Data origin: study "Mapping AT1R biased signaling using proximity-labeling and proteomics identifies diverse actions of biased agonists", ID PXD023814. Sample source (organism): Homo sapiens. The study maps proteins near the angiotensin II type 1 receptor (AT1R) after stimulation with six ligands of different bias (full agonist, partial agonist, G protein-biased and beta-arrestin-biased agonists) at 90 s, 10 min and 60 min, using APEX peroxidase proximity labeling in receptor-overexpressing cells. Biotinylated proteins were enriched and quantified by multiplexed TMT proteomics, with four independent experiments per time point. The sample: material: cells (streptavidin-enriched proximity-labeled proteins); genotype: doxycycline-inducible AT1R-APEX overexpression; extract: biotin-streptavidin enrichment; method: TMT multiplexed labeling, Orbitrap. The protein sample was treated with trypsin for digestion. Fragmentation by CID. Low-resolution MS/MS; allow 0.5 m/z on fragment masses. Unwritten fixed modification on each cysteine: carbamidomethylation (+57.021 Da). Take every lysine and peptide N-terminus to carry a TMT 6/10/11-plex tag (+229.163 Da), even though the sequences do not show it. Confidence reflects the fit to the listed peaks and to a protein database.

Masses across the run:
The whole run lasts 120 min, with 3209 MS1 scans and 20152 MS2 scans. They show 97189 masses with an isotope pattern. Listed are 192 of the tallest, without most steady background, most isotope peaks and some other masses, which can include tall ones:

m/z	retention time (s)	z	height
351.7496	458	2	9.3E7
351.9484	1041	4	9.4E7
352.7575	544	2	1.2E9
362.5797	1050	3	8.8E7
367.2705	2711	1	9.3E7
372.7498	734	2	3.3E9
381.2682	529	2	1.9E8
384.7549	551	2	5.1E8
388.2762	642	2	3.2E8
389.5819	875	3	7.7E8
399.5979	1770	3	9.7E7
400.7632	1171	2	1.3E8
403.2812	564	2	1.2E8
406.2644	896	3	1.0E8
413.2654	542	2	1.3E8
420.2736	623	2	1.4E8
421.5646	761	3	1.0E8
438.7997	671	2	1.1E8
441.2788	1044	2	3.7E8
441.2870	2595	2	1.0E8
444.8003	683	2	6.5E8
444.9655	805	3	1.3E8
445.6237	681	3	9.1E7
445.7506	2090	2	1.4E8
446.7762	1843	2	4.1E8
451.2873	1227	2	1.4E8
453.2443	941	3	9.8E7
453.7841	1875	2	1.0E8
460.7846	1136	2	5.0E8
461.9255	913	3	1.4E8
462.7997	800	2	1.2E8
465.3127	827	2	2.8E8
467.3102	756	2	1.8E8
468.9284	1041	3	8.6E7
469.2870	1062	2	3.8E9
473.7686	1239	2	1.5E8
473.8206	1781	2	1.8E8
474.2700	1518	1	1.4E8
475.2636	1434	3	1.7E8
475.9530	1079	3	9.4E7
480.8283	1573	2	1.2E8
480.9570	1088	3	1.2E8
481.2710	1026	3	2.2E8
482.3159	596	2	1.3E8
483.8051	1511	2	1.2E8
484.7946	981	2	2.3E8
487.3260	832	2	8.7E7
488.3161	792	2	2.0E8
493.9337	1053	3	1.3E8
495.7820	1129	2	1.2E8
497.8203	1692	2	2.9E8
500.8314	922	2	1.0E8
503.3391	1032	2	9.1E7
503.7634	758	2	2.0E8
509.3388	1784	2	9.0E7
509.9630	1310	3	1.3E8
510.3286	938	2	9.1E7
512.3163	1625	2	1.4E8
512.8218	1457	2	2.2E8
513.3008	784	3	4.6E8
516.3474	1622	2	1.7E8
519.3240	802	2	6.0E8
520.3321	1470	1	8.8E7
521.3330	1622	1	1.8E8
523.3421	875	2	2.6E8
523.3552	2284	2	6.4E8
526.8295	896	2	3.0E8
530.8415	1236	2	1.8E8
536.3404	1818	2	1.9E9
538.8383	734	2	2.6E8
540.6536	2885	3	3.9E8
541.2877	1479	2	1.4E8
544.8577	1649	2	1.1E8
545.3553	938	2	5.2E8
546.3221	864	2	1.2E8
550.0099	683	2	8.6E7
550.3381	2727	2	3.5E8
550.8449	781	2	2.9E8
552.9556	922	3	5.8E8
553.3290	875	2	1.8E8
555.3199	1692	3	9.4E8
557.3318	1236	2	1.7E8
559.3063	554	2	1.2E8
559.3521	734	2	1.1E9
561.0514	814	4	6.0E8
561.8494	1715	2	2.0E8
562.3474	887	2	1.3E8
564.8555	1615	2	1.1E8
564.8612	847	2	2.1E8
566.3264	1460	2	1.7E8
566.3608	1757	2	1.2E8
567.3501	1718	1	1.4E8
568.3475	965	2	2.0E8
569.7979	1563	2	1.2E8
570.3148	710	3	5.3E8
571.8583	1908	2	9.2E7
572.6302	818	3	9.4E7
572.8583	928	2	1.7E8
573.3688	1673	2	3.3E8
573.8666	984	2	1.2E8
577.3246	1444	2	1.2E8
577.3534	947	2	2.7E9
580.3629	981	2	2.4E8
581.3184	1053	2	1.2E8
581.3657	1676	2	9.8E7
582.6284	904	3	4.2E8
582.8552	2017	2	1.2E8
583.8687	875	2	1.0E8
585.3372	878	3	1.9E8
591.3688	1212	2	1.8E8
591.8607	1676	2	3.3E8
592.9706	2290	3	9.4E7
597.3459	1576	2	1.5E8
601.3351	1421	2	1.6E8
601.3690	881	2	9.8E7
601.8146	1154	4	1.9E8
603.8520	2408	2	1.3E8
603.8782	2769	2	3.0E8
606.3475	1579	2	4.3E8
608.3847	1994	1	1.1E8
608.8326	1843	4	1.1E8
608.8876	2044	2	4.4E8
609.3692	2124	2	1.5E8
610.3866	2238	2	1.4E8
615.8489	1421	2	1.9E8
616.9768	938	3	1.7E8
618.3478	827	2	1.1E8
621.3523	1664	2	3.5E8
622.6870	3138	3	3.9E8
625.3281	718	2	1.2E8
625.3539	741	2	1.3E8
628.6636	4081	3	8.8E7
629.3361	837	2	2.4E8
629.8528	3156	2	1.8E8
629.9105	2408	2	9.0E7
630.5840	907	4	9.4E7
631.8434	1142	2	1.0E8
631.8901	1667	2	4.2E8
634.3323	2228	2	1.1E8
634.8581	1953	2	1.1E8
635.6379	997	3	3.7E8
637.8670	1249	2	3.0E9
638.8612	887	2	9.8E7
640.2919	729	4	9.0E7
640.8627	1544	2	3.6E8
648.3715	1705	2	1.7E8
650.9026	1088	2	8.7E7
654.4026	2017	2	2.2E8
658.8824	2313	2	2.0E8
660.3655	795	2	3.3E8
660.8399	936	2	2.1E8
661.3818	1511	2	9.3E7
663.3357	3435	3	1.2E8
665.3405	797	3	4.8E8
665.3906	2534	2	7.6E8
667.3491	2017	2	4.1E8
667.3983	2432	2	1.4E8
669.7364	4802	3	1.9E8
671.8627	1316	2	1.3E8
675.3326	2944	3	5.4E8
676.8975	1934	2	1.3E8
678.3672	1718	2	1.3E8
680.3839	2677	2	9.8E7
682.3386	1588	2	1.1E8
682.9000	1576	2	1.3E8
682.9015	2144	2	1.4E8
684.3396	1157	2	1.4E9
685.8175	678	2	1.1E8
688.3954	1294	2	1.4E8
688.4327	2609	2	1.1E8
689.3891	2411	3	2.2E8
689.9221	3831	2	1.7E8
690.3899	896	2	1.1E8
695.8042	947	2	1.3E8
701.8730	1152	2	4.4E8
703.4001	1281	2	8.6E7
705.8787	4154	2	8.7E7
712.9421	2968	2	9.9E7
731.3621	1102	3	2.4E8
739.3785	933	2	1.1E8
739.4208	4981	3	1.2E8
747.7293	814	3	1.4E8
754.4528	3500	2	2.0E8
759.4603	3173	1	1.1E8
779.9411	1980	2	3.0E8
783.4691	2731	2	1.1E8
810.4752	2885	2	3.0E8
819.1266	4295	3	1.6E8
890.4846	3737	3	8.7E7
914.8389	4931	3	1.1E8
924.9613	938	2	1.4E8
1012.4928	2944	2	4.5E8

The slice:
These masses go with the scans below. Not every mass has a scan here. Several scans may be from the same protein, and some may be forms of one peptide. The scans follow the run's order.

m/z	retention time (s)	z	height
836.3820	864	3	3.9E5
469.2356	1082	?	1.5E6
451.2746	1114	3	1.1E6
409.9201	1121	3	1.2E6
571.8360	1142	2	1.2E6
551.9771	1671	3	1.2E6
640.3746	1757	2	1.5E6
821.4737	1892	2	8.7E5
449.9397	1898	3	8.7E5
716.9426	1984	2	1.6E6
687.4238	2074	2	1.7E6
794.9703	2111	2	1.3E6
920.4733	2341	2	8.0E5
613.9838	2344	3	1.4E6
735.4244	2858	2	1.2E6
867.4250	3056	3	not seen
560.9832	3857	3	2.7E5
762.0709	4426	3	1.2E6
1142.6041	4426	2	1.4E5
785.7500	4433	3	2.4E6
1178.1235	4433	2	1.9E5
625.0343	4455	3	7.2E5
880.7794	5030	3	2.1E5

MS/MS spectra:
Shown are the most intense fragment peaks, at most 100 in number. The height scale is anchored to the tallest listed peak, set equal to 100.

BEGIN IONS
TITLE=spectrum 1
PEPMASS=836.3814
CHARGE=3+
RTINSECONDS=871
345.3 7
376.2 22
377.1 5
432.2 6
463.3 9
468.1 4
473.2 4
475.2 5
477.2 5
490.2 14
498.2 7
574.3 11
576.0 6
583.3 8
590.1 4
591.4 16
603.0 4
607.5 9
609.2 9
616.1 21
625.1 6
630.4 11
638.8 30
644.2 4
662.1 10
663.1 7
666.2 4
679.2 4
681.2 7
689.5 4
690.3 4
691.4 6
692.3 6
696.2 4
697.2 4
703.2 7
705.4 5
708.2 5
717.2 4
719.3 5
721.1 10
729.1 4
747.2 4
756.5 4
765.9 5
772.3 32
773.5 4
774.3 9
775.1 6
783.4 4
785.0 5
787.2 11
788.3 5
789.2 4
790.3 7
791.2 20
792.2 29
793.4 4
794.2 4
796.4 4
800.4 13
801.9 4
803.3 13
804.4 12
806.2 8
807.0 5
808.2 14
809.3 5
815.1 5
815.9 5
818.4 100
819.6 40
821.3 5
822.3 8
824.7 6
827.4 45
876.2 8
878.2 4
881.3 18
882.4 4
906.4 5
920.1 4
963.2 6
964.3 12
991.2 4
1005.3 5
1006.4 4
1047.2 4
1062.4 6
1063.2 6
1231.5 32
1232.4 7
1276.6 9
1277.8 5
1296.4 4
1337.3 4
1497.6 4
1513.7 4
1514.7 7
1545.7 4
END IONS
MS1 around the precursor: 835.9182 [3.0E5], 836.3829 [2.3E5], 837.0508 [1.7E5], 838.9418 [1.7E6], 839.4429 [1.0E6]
Best match: HTYGTMNNQPEEGEEESGLR
Conf.: 98%
Peak assignments: 432.2 y4; 690.3 y6; 876.2 y8; 1231.5 y11; 616.1 y11(2+); 1276.6 b9; 638.8 b9(2+); 607.5 y11-H2O(2+); 1232.4 y11+i

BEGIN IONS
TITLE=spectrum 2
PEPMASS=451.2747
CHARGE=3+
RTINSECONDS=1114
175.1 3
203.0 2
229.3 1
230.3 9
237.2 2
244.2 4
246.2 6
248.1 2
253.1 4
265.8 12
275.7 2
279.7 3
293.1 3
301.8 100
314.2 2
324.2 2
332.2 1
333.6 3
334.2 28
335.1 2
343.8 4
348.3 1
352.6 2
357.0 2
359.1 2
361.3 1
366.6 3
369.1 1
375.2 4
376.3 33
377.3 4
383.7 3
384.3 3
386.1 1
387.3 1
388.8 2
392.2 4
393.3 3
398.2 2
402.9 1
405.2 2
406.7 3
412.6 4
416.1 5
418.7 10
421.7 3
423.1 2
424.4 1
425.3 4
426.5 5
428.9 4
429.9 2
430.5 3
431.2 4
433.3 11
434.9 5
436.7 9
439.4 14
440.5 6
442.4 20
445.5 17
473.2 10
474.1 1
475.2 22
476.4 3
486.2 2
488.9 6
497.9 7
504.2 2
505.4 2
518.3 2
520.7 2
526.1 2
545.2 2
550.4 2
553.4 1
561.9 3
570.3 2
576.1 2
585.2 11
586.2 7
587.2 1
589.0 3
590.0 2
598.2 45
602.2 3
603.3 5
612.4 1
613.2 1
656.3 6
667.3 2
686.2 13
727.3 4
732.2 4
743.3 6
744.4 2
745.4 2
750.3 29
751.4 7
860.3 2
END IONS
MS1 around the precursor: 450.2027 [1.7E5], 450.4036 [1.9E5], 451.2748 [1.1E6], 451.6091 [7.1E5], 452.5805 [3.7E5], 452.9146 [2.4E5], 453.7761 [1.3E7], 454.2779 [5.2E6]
Best match: RTDFQVK
Conf.: 99%
Peak assignments: 376.3 y1; 475.2 y2; 603.3 y3; 750.3 y4; 433.3 y5(2+); 602.2 b3; 301.8 b3(2+); 439.4 b5(2+); 585.2 b3-NH3 or y3-H2O; 445.5 precursor-H2O(3+); 377.3 y1+i; 476.4 y2+i; 751.4 y4+i

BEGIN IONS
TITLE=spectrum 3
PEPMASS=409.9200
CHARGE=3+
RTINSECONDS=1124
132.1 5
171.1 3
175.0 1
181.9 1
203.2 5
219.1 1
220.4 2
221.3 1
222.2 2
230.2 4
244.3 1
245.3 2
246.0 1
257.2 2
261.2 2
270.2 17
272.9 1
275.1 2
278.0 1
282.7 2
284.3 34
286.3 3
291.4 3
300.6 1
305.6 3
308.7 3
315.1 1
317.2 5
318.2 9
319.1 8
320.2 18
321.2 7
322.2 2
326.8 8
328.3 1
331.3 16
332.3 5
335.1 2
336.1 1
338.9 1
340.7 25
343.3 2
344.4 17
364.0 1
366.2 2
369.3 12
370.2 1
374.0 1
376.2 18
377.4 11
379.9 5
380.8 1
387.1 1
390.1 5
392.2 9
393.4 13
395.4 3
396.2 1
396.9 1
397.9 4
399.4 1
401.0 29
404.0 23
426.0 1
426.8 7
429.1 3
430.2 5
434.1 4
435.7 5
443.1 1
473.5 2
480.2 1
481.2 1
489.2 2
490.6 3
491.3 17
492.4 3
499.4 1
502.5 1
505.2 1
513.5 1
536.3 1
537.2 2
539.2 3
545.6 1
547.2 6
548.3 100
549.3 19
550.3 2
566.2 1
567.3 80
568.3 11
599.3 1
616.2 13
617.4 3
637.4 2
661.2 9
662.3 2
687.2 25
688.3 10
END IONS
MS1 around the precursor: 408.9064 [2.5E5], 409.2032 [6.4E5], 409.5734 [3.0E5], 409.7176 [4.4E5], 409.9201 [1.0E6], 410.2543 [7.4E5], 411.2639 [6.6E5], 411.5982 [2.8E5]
Best match: LSHIGDK
Conf.: 50%
Could also be: LSHLGDK 50%
I/L variants: identical fragment masses.
Peak assignments (best match): 376.2 y1; 491.3 y2; 548.3 y3; 661.2 y4; 331.3 y4(2+); 430.2 b2; 567.3 b3; 284.3 b3(2+); 340.7 b4(2+); 369.3 b5(2+); 426.8 b6(2+); 539.2 a3; 404.0 precursor-H2O(3+); 492.4 y2+i; 568.3 b3+i

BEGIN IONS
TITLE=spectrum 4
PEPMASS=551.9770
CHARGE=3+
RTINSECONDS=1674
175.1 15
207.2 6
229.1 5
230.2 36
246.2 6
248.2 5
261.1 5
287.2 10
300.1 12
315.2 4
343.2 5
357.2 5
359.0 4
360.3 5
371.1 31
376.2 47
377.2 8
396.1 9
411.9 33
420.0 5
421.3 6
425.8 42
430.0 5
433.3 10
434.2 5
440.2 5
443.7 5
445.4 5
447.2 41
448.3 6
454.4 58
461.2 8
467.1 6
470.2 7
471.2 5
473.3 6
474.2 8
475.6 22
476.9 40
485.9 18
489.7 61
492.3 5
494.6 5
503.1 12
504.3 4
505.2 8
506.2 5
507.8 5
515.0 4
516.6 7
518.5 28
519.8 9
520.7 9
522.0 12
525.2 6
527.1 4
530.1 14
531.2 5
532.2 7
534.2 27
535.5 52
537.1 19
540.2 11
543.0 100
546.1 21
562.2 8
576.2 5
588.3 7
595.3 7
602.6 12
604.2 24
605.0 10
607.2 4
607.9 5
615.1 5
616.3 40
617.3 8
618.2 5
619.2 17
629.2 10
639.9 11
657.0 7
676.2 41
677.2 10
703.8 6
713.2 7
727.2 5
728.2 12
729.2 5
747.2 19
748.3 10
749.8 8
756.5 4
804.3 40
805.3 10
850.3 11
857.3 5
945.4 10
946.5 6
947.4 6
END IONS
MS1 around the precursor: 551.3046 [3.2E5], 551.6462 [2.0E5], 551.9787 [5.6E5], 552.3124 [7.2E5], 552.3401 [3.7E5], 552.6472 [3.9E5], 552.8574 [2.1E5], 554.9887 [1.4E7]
Best match: ICLPHGAGGDAK
Conf.: 99%
Peak assignments: 376.2 y1; 447.2 y2; 562.2 y3; 619.2 y4; 676.2 y5; 747.2 y6; 804.3 y7; 519.8 y9(2+); 343.2 b1; 503.1 b2; 616.3 b3; 713.2 b4; 850.3 b5; 425.8 b5(2+); 454.4 b6(2+); 489.7 b7(2+); 604.2 b10(2+); 639.9 b11(2+); 315.2 a1; 588.3 a3; 546.1 precursor-H2O(3+); 377.2 y1+i; 448.3 y2+i; 504.3 b2+i; 617.3 b3+i; 677.2 y5+i; 748.3 y6+i; 805.3 y7+i

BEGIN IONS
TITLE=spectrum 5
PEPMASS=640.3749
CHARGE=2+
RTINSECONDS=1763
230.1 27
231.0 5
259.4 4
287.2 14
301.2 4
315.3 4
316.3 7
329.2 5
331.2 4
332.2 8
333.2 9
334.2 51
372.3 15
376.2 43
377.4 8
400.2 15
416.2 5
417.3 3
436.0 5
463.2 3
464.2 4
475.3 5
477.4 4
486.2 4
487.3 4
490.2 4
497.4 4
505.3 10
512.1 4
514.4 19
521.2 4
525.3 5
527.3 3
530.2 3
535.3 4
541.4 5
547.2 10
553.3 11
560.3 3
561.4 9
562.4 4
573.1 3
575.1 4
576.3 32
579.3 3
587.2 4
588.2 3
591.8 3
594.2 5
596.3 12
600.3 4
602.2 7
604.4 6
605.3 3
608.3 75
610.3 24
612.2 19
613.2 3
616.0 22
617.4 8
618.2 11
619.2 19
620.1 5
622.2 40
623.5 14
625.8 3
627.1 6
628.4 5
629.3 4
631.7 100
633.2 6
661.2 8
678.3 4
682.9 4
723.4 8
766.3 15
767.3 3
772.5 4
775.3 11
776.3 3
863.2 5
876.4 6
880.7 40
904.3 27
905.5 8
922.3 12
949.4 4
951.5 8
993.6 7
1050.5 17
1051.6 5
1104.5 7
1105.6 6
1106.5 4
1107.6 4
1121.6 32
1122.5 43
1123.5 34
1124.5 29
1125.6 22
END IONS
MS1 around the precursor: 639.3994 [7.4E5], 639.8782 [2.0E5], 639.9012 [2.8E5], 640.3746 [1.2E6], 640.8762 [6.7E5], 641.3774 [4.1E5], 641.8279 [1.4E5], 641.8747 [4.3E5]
Best match: GINFNEK
Conf.: 99%
Peak assignments: 376.2 y1; 505.3 y2; 619.2 y3; 766.3 y4; 880.7 y5; 993.6 y6; 287.2 b1; 400.2 b2; 514.4 b3; 661.2 b4; 775.3 b5; 904.3 b6; 372.3 a2; 486.2 a3; 631.7 precursor-H2O(2+); 377.4 y1+i; 620.1 y3+i; 767.3 y4+i; 776.3 b5+i; 905.5 b6+i

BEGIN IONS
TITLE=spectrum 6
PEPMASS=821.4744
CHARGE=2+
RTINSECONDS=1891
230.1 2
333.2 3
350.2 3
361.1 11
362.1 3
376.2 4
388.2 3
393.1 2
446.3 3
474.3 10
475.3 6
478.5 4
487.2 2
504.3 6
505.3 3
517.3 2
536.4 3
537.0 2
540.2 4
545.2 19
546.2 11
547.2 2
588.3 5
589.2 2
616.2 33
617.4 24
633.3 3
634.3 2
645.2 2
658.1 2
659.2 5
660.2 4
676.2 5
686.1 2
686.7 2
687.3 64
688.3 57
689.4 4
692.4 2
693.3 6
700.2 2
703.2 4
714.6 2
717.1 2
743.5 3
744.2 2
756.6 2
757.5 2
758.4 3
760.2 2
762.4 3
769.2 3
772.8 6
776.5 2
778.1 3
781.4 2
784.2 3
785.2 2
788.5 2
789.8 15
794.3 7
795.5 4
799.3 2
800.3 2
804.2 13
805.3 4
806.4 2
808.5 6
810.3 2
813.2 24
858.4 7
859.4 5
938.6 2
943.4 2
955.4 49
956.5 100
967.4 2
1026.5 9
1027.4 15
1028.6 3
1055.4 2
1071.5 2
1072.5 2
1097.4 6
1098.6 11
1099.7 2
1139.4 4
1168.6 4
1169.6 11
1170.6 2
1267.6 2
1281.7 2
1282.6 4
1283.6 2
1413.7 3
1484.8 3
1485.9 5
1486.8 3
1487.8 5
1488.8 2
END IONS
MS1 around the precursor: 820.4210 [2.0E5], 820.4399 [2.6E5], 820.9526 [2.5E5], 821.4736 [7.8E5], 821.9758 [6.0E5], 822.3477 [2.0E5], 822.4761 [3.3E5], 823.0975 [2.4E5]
Best match: MLAAAPPQEQK
Conf.: 99%
Peak assignments: 376.2 y1; 504.3 y2; 633.3 y3; 858.4 y5; 955.4 y6; 1026.5 y7; 1097.4 y8; 1168.6 y9; 361.1 b1; 474.3 b2; 545.2 b3; 616.2 b4; 687.3 b5; 487.2 y2-NH3; 333.2 a1; 446.3 a2; 517.3 a3; 588.3 a4; 813.2 precursor-NH3(2+); 362.1 b1+i

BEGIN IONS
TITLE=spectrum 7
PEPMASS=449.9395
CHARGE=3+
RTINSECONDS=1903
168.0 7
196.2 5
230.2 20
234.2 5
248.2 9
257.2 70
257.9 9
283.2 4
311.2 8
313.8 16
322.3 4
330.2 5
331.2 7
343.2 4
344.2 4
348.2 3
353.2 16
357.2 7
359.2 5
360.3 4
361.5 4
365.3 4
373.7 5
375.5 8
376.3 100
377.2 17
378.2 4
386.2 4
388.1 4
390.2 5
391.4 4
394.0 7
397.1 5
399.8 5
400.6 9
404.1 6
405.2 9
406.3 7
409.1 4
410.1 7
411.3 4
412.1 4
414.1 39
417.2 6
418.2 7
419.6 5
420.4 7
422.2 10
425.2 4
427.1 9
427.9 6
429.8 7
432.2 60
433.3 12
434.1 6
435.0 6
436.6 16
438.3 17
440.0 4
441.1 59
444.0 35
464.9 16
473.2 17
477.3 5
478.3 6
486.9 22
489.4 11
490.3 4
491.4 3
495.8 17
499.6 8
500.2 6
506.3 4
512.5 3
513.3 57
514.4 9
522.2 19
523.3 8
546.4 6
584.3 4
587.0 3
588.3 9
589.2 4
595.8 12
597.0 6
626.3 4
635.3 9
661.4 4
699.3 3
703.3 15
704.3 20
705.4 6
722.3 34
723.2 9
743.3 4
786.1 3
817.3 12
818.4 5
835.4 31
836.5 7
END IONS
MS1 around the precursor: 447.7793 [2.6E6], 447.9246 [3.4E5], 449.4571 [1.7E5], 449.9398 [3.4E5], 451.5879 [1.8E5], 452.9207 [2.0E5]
Best match: EYVTLHK
Conf.: 90%
Peak assignments: 376.3 y1; 513.3 y2; 257.2 y2(2+); 626.3 y3; 313.8 y3(2+); 414.1 y5(2+); 495.8 y6(2+); 522.2 b2; 722.3 b4; 835.4 b5; 486.9 b6(2+); 704.3 b4-H2O; 331.2 a1; 444.0 precursor-H2O(3+); 377.2 y1+i; 514.4 y2+i; 523.3 b2+i; 705.4 b4-H2O+i; 723.2 b4+i; 836.5 b5+i

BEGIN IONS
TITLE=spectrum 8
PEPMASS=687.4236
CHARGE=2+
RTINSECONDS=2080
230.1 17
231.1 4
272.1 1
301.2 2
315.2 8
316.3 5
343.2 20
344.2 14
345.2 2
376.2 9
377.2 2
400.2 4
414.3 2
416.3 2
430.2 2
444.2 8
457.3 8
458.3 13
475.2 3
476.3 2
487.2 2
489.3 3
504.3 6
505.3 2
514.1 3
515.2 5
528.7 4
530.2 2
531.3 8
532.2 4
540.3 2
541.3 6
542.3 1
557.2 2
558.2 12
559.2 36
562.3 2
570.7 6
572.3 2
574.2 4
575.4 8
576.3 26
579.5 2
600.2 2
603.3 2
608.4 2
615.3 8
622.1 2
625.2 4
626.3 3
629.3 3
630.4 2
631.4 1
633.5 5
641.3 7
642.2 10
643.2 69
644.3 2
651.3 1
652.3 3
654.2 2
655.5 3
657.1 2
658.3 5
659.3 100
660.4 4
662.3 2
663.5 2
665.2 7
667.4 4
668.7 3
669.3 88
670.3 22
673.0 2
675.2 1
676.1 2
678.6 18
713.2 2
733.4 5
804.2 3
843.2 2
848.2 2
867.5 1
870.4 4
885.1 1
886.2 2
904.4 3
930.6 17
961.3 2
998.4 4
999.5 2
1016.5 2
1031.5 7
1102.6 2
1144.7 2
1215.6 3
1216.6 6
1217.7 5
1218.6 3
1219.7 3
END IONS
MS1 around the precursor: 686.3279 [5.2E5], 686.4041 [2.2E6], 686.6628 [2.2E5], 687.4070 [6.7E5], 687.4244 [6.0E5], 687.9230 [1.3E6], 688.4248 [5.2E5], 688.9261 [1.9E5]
Best match: LTPSLEQK
Conf.: 60%
Could also be: something unlisted 40%
Peak assignments: 376.2 y1; 504.3 y2; 633.5 y3; 930.6 y6; 1031.5 y7; 343.2 b1; 444.2 b2; 541.3 b3; 870.4 b6; 487.2 y2-NH3; 615.3 y3-H2O; 315.2 a1; 678.6 precursor-H2O(2+); 377.2 y1+i; 505.3 y2+i; 542.3 b3+i

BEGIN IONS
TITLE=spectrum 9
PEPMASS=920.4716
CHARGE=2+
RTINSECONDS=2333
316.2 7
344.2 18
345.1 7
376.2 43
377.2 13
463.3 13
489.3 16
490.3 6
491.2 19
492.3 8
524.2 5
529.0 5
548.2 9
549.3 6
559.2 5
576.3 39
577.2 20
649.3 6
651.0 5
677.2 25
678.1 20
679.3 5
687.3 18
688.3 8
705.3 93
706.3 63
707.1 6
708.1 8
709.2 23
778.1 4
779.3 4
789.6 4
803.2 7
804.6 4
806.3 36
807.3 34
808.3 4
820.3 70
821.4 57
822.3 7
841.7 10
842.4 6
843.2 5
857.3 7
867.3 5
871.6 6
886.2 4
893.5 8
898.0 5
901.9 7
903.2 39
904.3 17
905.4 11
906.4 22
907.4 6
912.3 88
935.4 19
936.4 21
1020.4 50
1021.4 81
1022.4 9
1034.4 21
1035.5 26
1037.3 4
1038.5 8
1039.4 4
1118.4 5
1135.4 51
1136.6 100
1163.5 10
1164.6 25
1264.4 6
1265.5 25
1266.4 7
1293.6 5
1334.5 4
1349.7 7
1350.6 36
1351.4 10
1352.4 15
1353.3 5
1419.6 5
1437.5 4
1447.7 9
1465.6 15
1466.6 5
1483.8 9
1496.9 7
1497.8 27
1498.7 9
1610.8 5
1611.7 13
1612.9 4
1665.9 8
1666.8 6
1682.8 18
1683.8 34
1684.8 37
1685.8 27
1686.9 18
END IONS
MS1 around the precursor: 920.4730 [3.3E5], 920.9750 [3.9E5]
Best match: NFGEEVDDESLK
Conf.: 99%
Peak assignments: 376.2 y1; 489.3 y2; 576.3 y3; 705.3 y4; 820.3 y5; 935.4 y6; 1034.4 y7; 1163.5 y8; 1349.7 y10; 344.2 b1; 491.2 b2; 548.2 b3; 677.2 b4; 806.3 b5; 905.4 b6; 1020.4 b7; 1135.4 b8; 1264.4 b9; 559.2 y3-NH3; 687.3 y4-H2O; 1118.4 b8-NH3; 1334.5 b10-NH3; 316.2 a1; 463.3 a2; 649.3 a4; 912.3 precursor-NH3(2+); 377.2 y1+i; 490.3 y2+i; 492.3 b2+i

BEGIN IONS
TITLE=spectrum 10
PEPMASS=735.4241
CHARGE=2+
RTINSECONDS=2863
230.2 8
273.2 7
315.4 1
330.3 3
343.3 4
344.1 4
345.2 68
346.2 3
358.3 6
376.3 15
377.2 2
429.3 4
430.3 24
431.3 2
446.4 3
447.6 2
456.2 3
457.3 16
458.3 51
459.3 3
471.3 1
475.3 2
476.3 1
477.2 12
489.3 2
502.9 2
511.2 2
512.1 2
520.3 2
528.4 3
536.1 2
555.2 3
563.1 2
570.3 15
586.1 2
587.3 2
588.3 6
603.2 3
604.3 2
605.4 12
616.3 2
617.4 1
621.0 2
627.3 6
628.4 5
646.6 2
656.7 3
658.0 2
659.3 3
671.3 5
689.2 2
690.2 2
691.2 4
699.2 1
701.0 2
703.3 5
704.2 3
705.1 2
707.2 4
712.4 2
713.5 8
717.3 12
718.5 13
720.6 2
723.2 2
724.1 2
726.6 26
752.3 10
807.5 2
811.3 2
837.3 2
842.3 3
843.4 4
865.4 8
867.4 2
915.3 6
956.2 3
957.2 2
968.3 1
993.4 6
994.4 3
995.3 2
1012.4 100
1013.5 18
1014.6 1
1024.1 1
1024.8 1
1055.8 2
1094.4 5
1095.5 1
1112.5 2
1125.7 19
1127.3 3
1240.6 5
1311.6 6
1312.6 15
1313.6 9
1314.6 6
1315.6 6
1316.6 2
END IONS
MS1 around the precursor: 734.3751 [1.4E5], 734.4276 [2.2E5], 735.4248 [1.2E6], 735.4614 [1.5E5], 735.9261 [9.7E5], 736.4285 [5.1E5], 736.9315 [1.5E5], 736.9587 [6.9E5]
Best match: DIPYFQTK
Conf.: 99%
Peak assignments: 376.3 y1; 477.2 y2; 605.4 y3; 752.3 y4; 1012.4 y6; 1125.7 y7; 345.2 b1; 458.3 b2; 555.2 b3; 718.5 b4; 865.4 b5; 993.4 b6; 1094.4 b7; 358.3 y1-H2O; 587.3 y3-H2O; 588.3 y3-NH3; 430.3 a2; 726.6 precursor-H2O(2+); 377.2 y1+i; 994.4 b6+i; 1013.5 y6+i; 1095.5 b7+i

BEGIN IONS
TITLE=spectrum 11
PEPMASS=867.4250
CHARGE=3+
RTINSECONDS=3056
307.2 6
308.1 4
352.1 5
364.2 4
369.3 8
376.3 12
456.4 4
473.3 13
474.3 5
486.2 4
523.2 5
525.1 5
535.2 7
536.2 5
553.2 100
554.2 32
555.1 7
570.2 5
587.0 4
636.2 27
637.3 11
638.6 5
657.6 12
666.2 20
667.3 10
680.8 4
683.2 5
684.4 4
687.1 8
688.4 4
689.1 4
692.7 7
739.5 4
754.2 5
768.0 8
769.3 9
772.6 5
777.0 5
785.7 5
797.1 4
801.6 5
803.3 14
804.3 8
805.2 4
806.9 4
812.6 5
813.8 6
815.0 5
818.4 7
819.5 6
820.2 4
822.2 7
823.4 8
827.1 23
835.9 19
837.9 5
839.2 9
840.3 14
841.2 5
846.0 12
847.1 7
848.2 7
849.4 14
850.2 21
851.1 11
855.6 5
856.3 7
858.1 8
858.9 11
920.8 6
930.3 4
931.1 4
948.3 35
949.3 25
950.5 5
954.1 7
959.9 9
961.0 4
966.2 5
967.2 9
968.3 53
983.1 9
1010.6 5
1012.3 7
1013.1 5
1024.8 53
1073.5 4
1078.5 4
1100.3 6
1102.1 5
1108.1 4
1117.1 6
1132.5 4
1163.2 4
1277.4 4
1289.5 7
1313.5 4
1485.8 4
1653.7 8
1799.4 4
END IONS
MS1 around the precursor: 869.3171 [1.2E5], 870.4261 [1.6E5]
Best match: GSVYPSQPAGDCWYHIPSPPR
Conf.: 99%
Peak assignments: 369.3 y3; 553.2 y5; 666.2 y6; 803.3 y7; 827.1 y14(2+); 983.1 y17(2+); 473.3 b3; 636.2 b4; 948.3 b7; 968.3 b15(2+); 1024.8 b16(2+); 352.1 y3-NH3; 535.2 y5-H2O; 769.3 y13-H2O(2+); 930.3 b7-H2O; 474.3 b3+i; 554.2 y5+i; 637.3 b4+i; 667.3 y6+i; 804.3 y7+i; 949.3 b7+i

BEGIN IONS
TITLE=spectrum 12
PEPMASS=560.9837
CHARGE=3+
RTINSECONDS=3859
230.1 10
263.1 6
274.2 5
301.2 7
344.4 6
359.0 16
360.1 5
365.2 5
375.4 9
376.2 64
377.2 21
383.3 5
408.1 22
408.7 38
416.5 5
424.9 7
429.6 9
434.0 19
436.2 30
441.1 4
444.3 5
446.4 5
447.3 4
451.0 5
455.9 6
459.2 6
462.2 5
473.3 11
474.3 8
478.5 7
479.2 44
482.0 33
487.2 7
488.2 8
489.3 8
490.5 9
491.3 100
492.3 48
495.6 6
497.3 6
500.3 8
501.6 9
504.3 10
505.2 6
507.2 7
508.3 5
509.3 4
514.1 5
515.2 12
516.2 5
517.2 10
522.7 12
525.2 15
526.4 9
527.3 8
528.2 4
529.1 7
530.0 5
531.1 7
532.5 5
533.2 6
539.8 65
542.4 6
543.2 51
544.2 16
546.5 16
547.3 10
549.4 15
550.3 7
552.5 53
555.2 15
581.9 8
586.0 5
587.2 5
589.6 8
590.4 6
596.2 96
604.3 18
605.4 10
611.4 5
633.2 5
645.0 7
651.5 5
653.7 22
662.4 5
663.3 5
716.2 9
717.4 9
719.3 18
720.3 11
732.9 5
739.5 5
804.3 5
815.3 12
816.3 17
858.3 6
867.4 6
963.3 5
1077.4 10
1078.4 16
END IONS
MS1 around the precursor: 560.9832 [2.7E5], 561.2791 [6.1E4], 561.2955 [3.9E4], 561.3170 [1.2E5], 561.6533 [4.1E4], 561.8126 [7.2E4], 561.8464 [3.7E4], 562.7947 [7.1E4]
Best match: NPQFVFDIDK
Conf.: 99%
Peak assignments: 376.2 y1; 491.3 y2; 604.3 y3; 719.3 y4; 434.0 y5(2+); 441.1 b2; 716.2 b4; 815.3 b5; 408.7 b5(2+); 482.0 b6(2+); 1077.4 b7; 596.2 b8(2+); 653.7 b9(2+); 555.2 precursor-H2O(3+); 377.2 y1+i; 720.3 y4+i

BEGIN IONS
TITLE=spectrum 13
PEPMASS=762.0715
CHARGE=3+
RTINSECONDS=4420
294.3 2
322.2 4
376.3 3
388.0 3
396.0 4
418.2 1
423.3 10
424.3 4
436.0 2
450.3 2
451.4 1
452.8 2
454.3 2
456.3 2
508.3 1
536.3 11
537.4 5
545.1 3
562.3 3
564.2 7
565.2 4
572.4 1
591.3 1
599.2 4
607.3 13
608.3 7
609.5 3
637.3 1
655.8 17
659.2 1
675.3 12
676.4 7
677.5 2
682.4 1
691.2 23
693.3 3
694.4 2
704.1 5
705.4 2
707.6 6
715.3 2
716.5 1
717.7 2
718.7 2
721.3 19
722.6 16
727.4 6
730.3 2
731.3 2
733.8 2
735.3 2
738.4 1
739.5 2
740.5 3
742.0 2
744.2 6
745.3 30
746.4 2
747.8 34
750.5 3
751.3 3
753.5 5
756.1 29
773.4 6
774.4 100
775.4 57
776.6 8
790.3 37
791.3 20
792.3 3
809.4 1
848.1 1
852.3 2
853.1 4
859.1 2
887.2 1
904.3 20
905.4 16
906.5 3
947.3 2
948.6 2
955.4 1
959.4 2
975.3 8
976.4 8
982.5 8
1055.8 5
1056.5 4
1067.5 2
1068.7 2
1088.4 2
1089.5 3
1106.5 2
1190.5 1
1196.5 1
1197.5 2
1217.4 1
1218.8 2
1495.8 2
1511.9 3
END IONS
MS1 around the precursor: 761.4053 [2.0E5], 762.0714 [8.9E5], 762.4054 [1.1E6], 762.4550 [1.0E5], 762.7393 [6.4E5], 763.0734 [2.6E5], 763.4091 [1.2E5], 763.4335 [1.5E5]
Best match: MSNLVPPVELANPENQFR
Conf.: 99%
Peak assignments: 322.2 y2; 450.3 y3; 564.2 y4; 693.3 y5; 790.3 y6; 904.3 y7; 452.8 y7(2+); 975.3 y8; 1088.4 y9; 562.3 b3; 675.3 b4; 774.4 b5; 1067.5 b8; 655.8 b10(2+); 691.2 b11(2+); 747.8 b12(2+); 676.4 b4+i; 775.4 b5+i; 791.3 y6+i

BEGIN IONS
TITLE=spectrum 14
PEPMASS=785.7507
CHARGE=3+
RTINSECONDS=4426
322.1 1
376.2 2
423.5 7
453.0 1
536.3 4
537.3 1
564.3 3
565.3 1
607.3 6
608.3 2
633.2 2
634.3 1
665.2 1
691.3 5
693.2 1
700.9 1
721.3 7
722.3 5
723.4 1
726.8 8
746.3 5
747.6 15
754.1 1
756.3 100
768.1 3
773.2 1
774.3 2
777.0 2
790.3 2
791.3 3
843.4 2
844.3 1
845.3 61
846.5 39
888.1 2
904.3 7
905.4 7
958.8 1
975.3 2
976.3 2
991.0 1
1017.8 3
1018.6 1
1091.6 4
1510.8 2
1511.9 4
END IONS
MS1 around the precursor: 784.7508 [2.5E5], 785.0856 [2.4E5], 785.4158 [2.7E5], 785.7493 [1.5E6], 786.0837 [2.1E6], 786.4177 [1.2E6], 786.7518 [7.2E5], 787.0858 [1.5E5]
Relative to scan 13, this peptide measures about 71.04 Da heavier. The peaks in common include that scan's y2, y4, y5 and y7. Shifted by that mass, divided by the ion's charge: that scan's b3 to 633.2 (b4 here), b4 to 746.3 (b5 here), b5 to 845.3 (b6 here), b10(2+) to 691.3 (b11(2+) here), b11(2+) to 726.8 (b12(2+) here).
Best match: AMSNLVPPVELANPENQFR
Conf.: 99%
Peak assignments: 322.1 y2; 564.3 y4; 693.2 y5; 904.3 y7; 756.3 y13(2+); 633.2 b4; 746.3 b5; 845.3 b6; 691.3 b11(2+); 726.8 b12(2+); 747.6 y13-NH3(2+); 774.3 b13-H2O(2+); 565.3 y4+i; 634.3 b4+i; 846.5 b6+i

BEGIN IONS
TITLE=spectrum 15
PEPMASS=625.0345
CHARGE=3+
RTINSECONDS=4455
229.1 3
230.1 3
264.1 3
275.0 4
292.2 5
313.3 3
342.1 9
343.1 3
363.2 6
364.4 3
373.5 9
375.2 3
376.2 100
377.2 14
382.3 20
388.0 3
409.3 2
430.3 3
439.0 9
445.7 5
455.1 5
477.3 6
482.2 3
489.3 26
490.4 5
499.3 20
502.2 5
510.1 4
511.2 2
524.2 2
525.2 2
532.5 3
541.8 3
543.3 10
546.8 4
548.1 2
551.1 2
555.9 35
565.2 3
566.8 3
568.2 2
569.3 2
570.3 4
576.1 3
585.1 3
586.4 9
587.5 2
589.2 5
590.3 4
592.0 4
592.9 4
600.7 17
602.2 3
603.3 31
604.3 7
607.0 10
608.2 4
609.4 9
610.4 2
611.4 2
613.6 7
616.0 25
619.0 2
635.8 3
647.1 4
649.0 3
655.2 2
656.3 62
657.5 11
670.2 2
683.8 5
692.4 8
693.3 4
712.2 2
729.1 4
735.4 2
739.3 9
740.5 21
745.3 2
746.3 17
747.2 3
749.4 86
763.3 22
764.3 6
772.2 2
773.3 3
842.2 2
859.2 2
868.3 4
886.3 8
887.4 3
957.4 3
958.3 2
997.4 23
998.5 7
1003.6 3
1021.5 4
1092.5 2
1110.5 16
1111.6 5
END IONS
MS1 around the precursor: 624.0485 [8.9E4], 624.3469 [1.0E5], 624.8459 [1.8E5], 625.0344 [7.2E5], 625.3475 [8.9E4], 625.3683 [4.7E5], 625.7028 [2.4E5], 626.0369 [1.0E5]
Best match: LTVLPDEICNLK
Conf.: 99%
Peak assignments: 376.2 y1; 489.3 y2; 603.3 y3; 763.3 y4; 382.3 y4(2+); 439.0 y5(2+); 609.4 y8(2+); 543.3 b3; 656.3 b4; 997.4 b7; 499.3 b7(2+); 1110.5 b8; 555.9 b8(2+); 749.4 b11(2+); 745.3 y4-H2O; 746.3 y4-NH3; 735.4 b5-H2O; 740.5 b11-H2O(2+); 600.7 y8-NH3(2+) or y8-H2O(2+); 377.2 y1+i; 490.4 y2+i; 604.3 y3+i; 657.5 b4+i; 747.2 y4-NH3+i; 764.3 y4+i; 998.5 b7+i; 1111.6 b8+i

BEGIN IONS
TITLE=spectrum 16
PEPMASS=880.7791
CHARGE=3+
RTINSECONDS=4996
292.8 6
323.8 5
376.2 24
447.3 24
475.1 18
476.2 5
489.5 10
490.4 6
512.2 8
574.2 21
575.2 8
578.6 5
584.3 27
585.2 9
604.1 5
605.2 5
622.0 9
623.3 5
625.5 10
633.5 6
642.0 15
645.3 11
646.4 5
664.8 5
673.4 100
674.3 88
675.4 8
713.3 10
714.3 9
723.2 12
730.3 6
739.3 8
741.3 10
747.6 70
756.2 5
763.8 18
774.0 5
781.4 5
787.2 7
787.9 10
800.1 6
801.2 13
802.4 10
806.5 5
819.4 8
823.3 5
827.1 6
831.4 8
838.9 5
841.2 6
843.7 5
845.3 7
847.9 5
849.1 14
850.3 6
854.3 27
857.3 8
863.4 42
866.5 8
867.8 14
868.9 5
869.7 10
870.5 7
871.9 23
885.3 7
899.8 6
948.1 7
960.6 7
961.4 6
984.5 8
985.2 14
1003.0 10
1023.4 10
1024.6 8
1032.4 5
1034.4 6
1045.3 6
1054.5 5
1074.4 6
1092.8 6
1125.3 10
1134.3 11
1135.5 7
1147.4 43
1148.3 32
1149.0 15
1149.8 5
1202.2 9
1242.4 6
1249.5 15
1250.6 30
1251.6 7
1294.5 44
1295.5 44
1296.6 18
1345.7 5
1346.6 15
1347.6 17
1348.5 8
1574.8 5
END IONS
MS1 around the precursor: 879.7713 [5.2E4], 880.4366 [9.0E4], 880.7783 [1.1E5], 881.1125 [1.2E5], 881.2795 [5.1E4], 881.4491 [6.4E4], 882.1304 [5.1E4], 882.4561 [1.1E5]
Best match: VMNVPDFDFPPEFYEHAK
Conf.: 99%
Peak assignments: 376.2 y1; 447.3 y2; 584.3 y3; 713.3 y4; 1023.4 y6; 512.2 y6(2+); 1249.5 y8; 625.5 y8(2+); 1346.6 y9; 747.6 y10(2+); 984.5 y14(2+); 574.2 b3; 885.3 b6; 1032.4 b7; 1147.4 b8; 1294.5 b9; 645.3 a4; 673.4 b4 or y9(2+); 575.2 b3+i; 585.2 y3+i; 1024.6 y6+i; 1148.3 b8+i; 1295.5 b9+i

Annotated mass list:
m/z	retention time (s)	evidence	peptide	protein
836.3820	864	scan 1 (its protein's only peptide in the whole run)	HTYGTMNNQPEEGEEESGLR	TMEM63C (rests on one peptide)
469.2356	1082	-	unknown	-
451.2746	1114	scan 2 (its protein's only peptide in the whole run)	RTDFQVK	NUMBL (rests on one peptide)
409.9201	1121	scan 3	LSHIGDK (I or L uncertain)	RICTOR (or a close relative)
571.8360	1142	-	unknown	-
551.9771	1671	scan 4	ICLPHGAGGDAK	PLXND1
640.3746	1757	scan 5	GINFNEK	CD63
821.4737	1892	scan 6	MLAAAPPQEQK	PABPC4
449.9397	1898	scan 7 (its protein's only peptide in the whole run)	EYVTLHK	LIPE (rests on one peptide)
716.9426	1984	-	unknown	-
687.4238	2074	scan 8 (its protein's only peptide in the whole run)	LTPSLEQK (uncertain)	PLEKHG2, if the peptide is right (rests on one peptide)
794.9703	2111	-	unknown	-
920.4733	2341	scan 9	NFGEEVDDESLK	PABPC4
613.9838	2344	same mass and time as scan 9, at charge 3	NFGEEVDDESLK	PABPC4
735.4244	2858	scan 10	DIPYFQTK	RICTOR
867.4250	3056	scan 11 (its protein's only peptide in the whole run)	GSVYPSQPAGDCWYHIPSPPR	TECPR1 (rests on one peptide)
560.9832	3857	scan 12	NPQFVFDIDK	PLXND1
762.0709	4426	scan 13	MSNLVPPVELANPENQFR	GNAS
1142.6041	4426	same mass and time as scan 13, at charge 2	MSNLVPPVELANPENQFR	GNAS
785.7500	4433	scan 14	AMSNLVPPVELANPENQFR	GNAS
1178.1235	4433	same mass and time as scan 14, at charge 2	AMSNLVPPVELANPENQFR	GNAS
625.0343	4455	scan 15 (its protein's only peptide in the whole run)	LTVLPDEICNLK	LRRC57 (rests on one peptide)
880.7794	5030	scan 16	VMNVPDFDFPPEFYEHAK	GNAS

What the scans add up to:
- Scans 3 and 10: 2 peptides of Rapamycin-insensitive companion of mTOR (RICTOR, Q6R327). These scans cover residues 794-800 and 1441-1448 of its 1708 residues. 1 of the peptides could also come from a close relative.
- Scans 4 and 12: 2 peptides of Plexin-D1 (PLXND1, Q9Y4D7). These scans cover residues 321-332 and 1778-1787 of its 1925 residues.
- Scans 6 and 9: 2 peptides of Polyadenylate-binding protein 4 (PABPC4, Q13310). These scans cover residues 197-208 and 558-568 of its 644 residues.
- Scans 13, 14 and 16: 3 peptides of Guanine nucleotide-binding protein G(s) subunit alpha isoforms short (GNAS, P63092). These scans cover residues 109-127 and 134-151 of its 394 residues.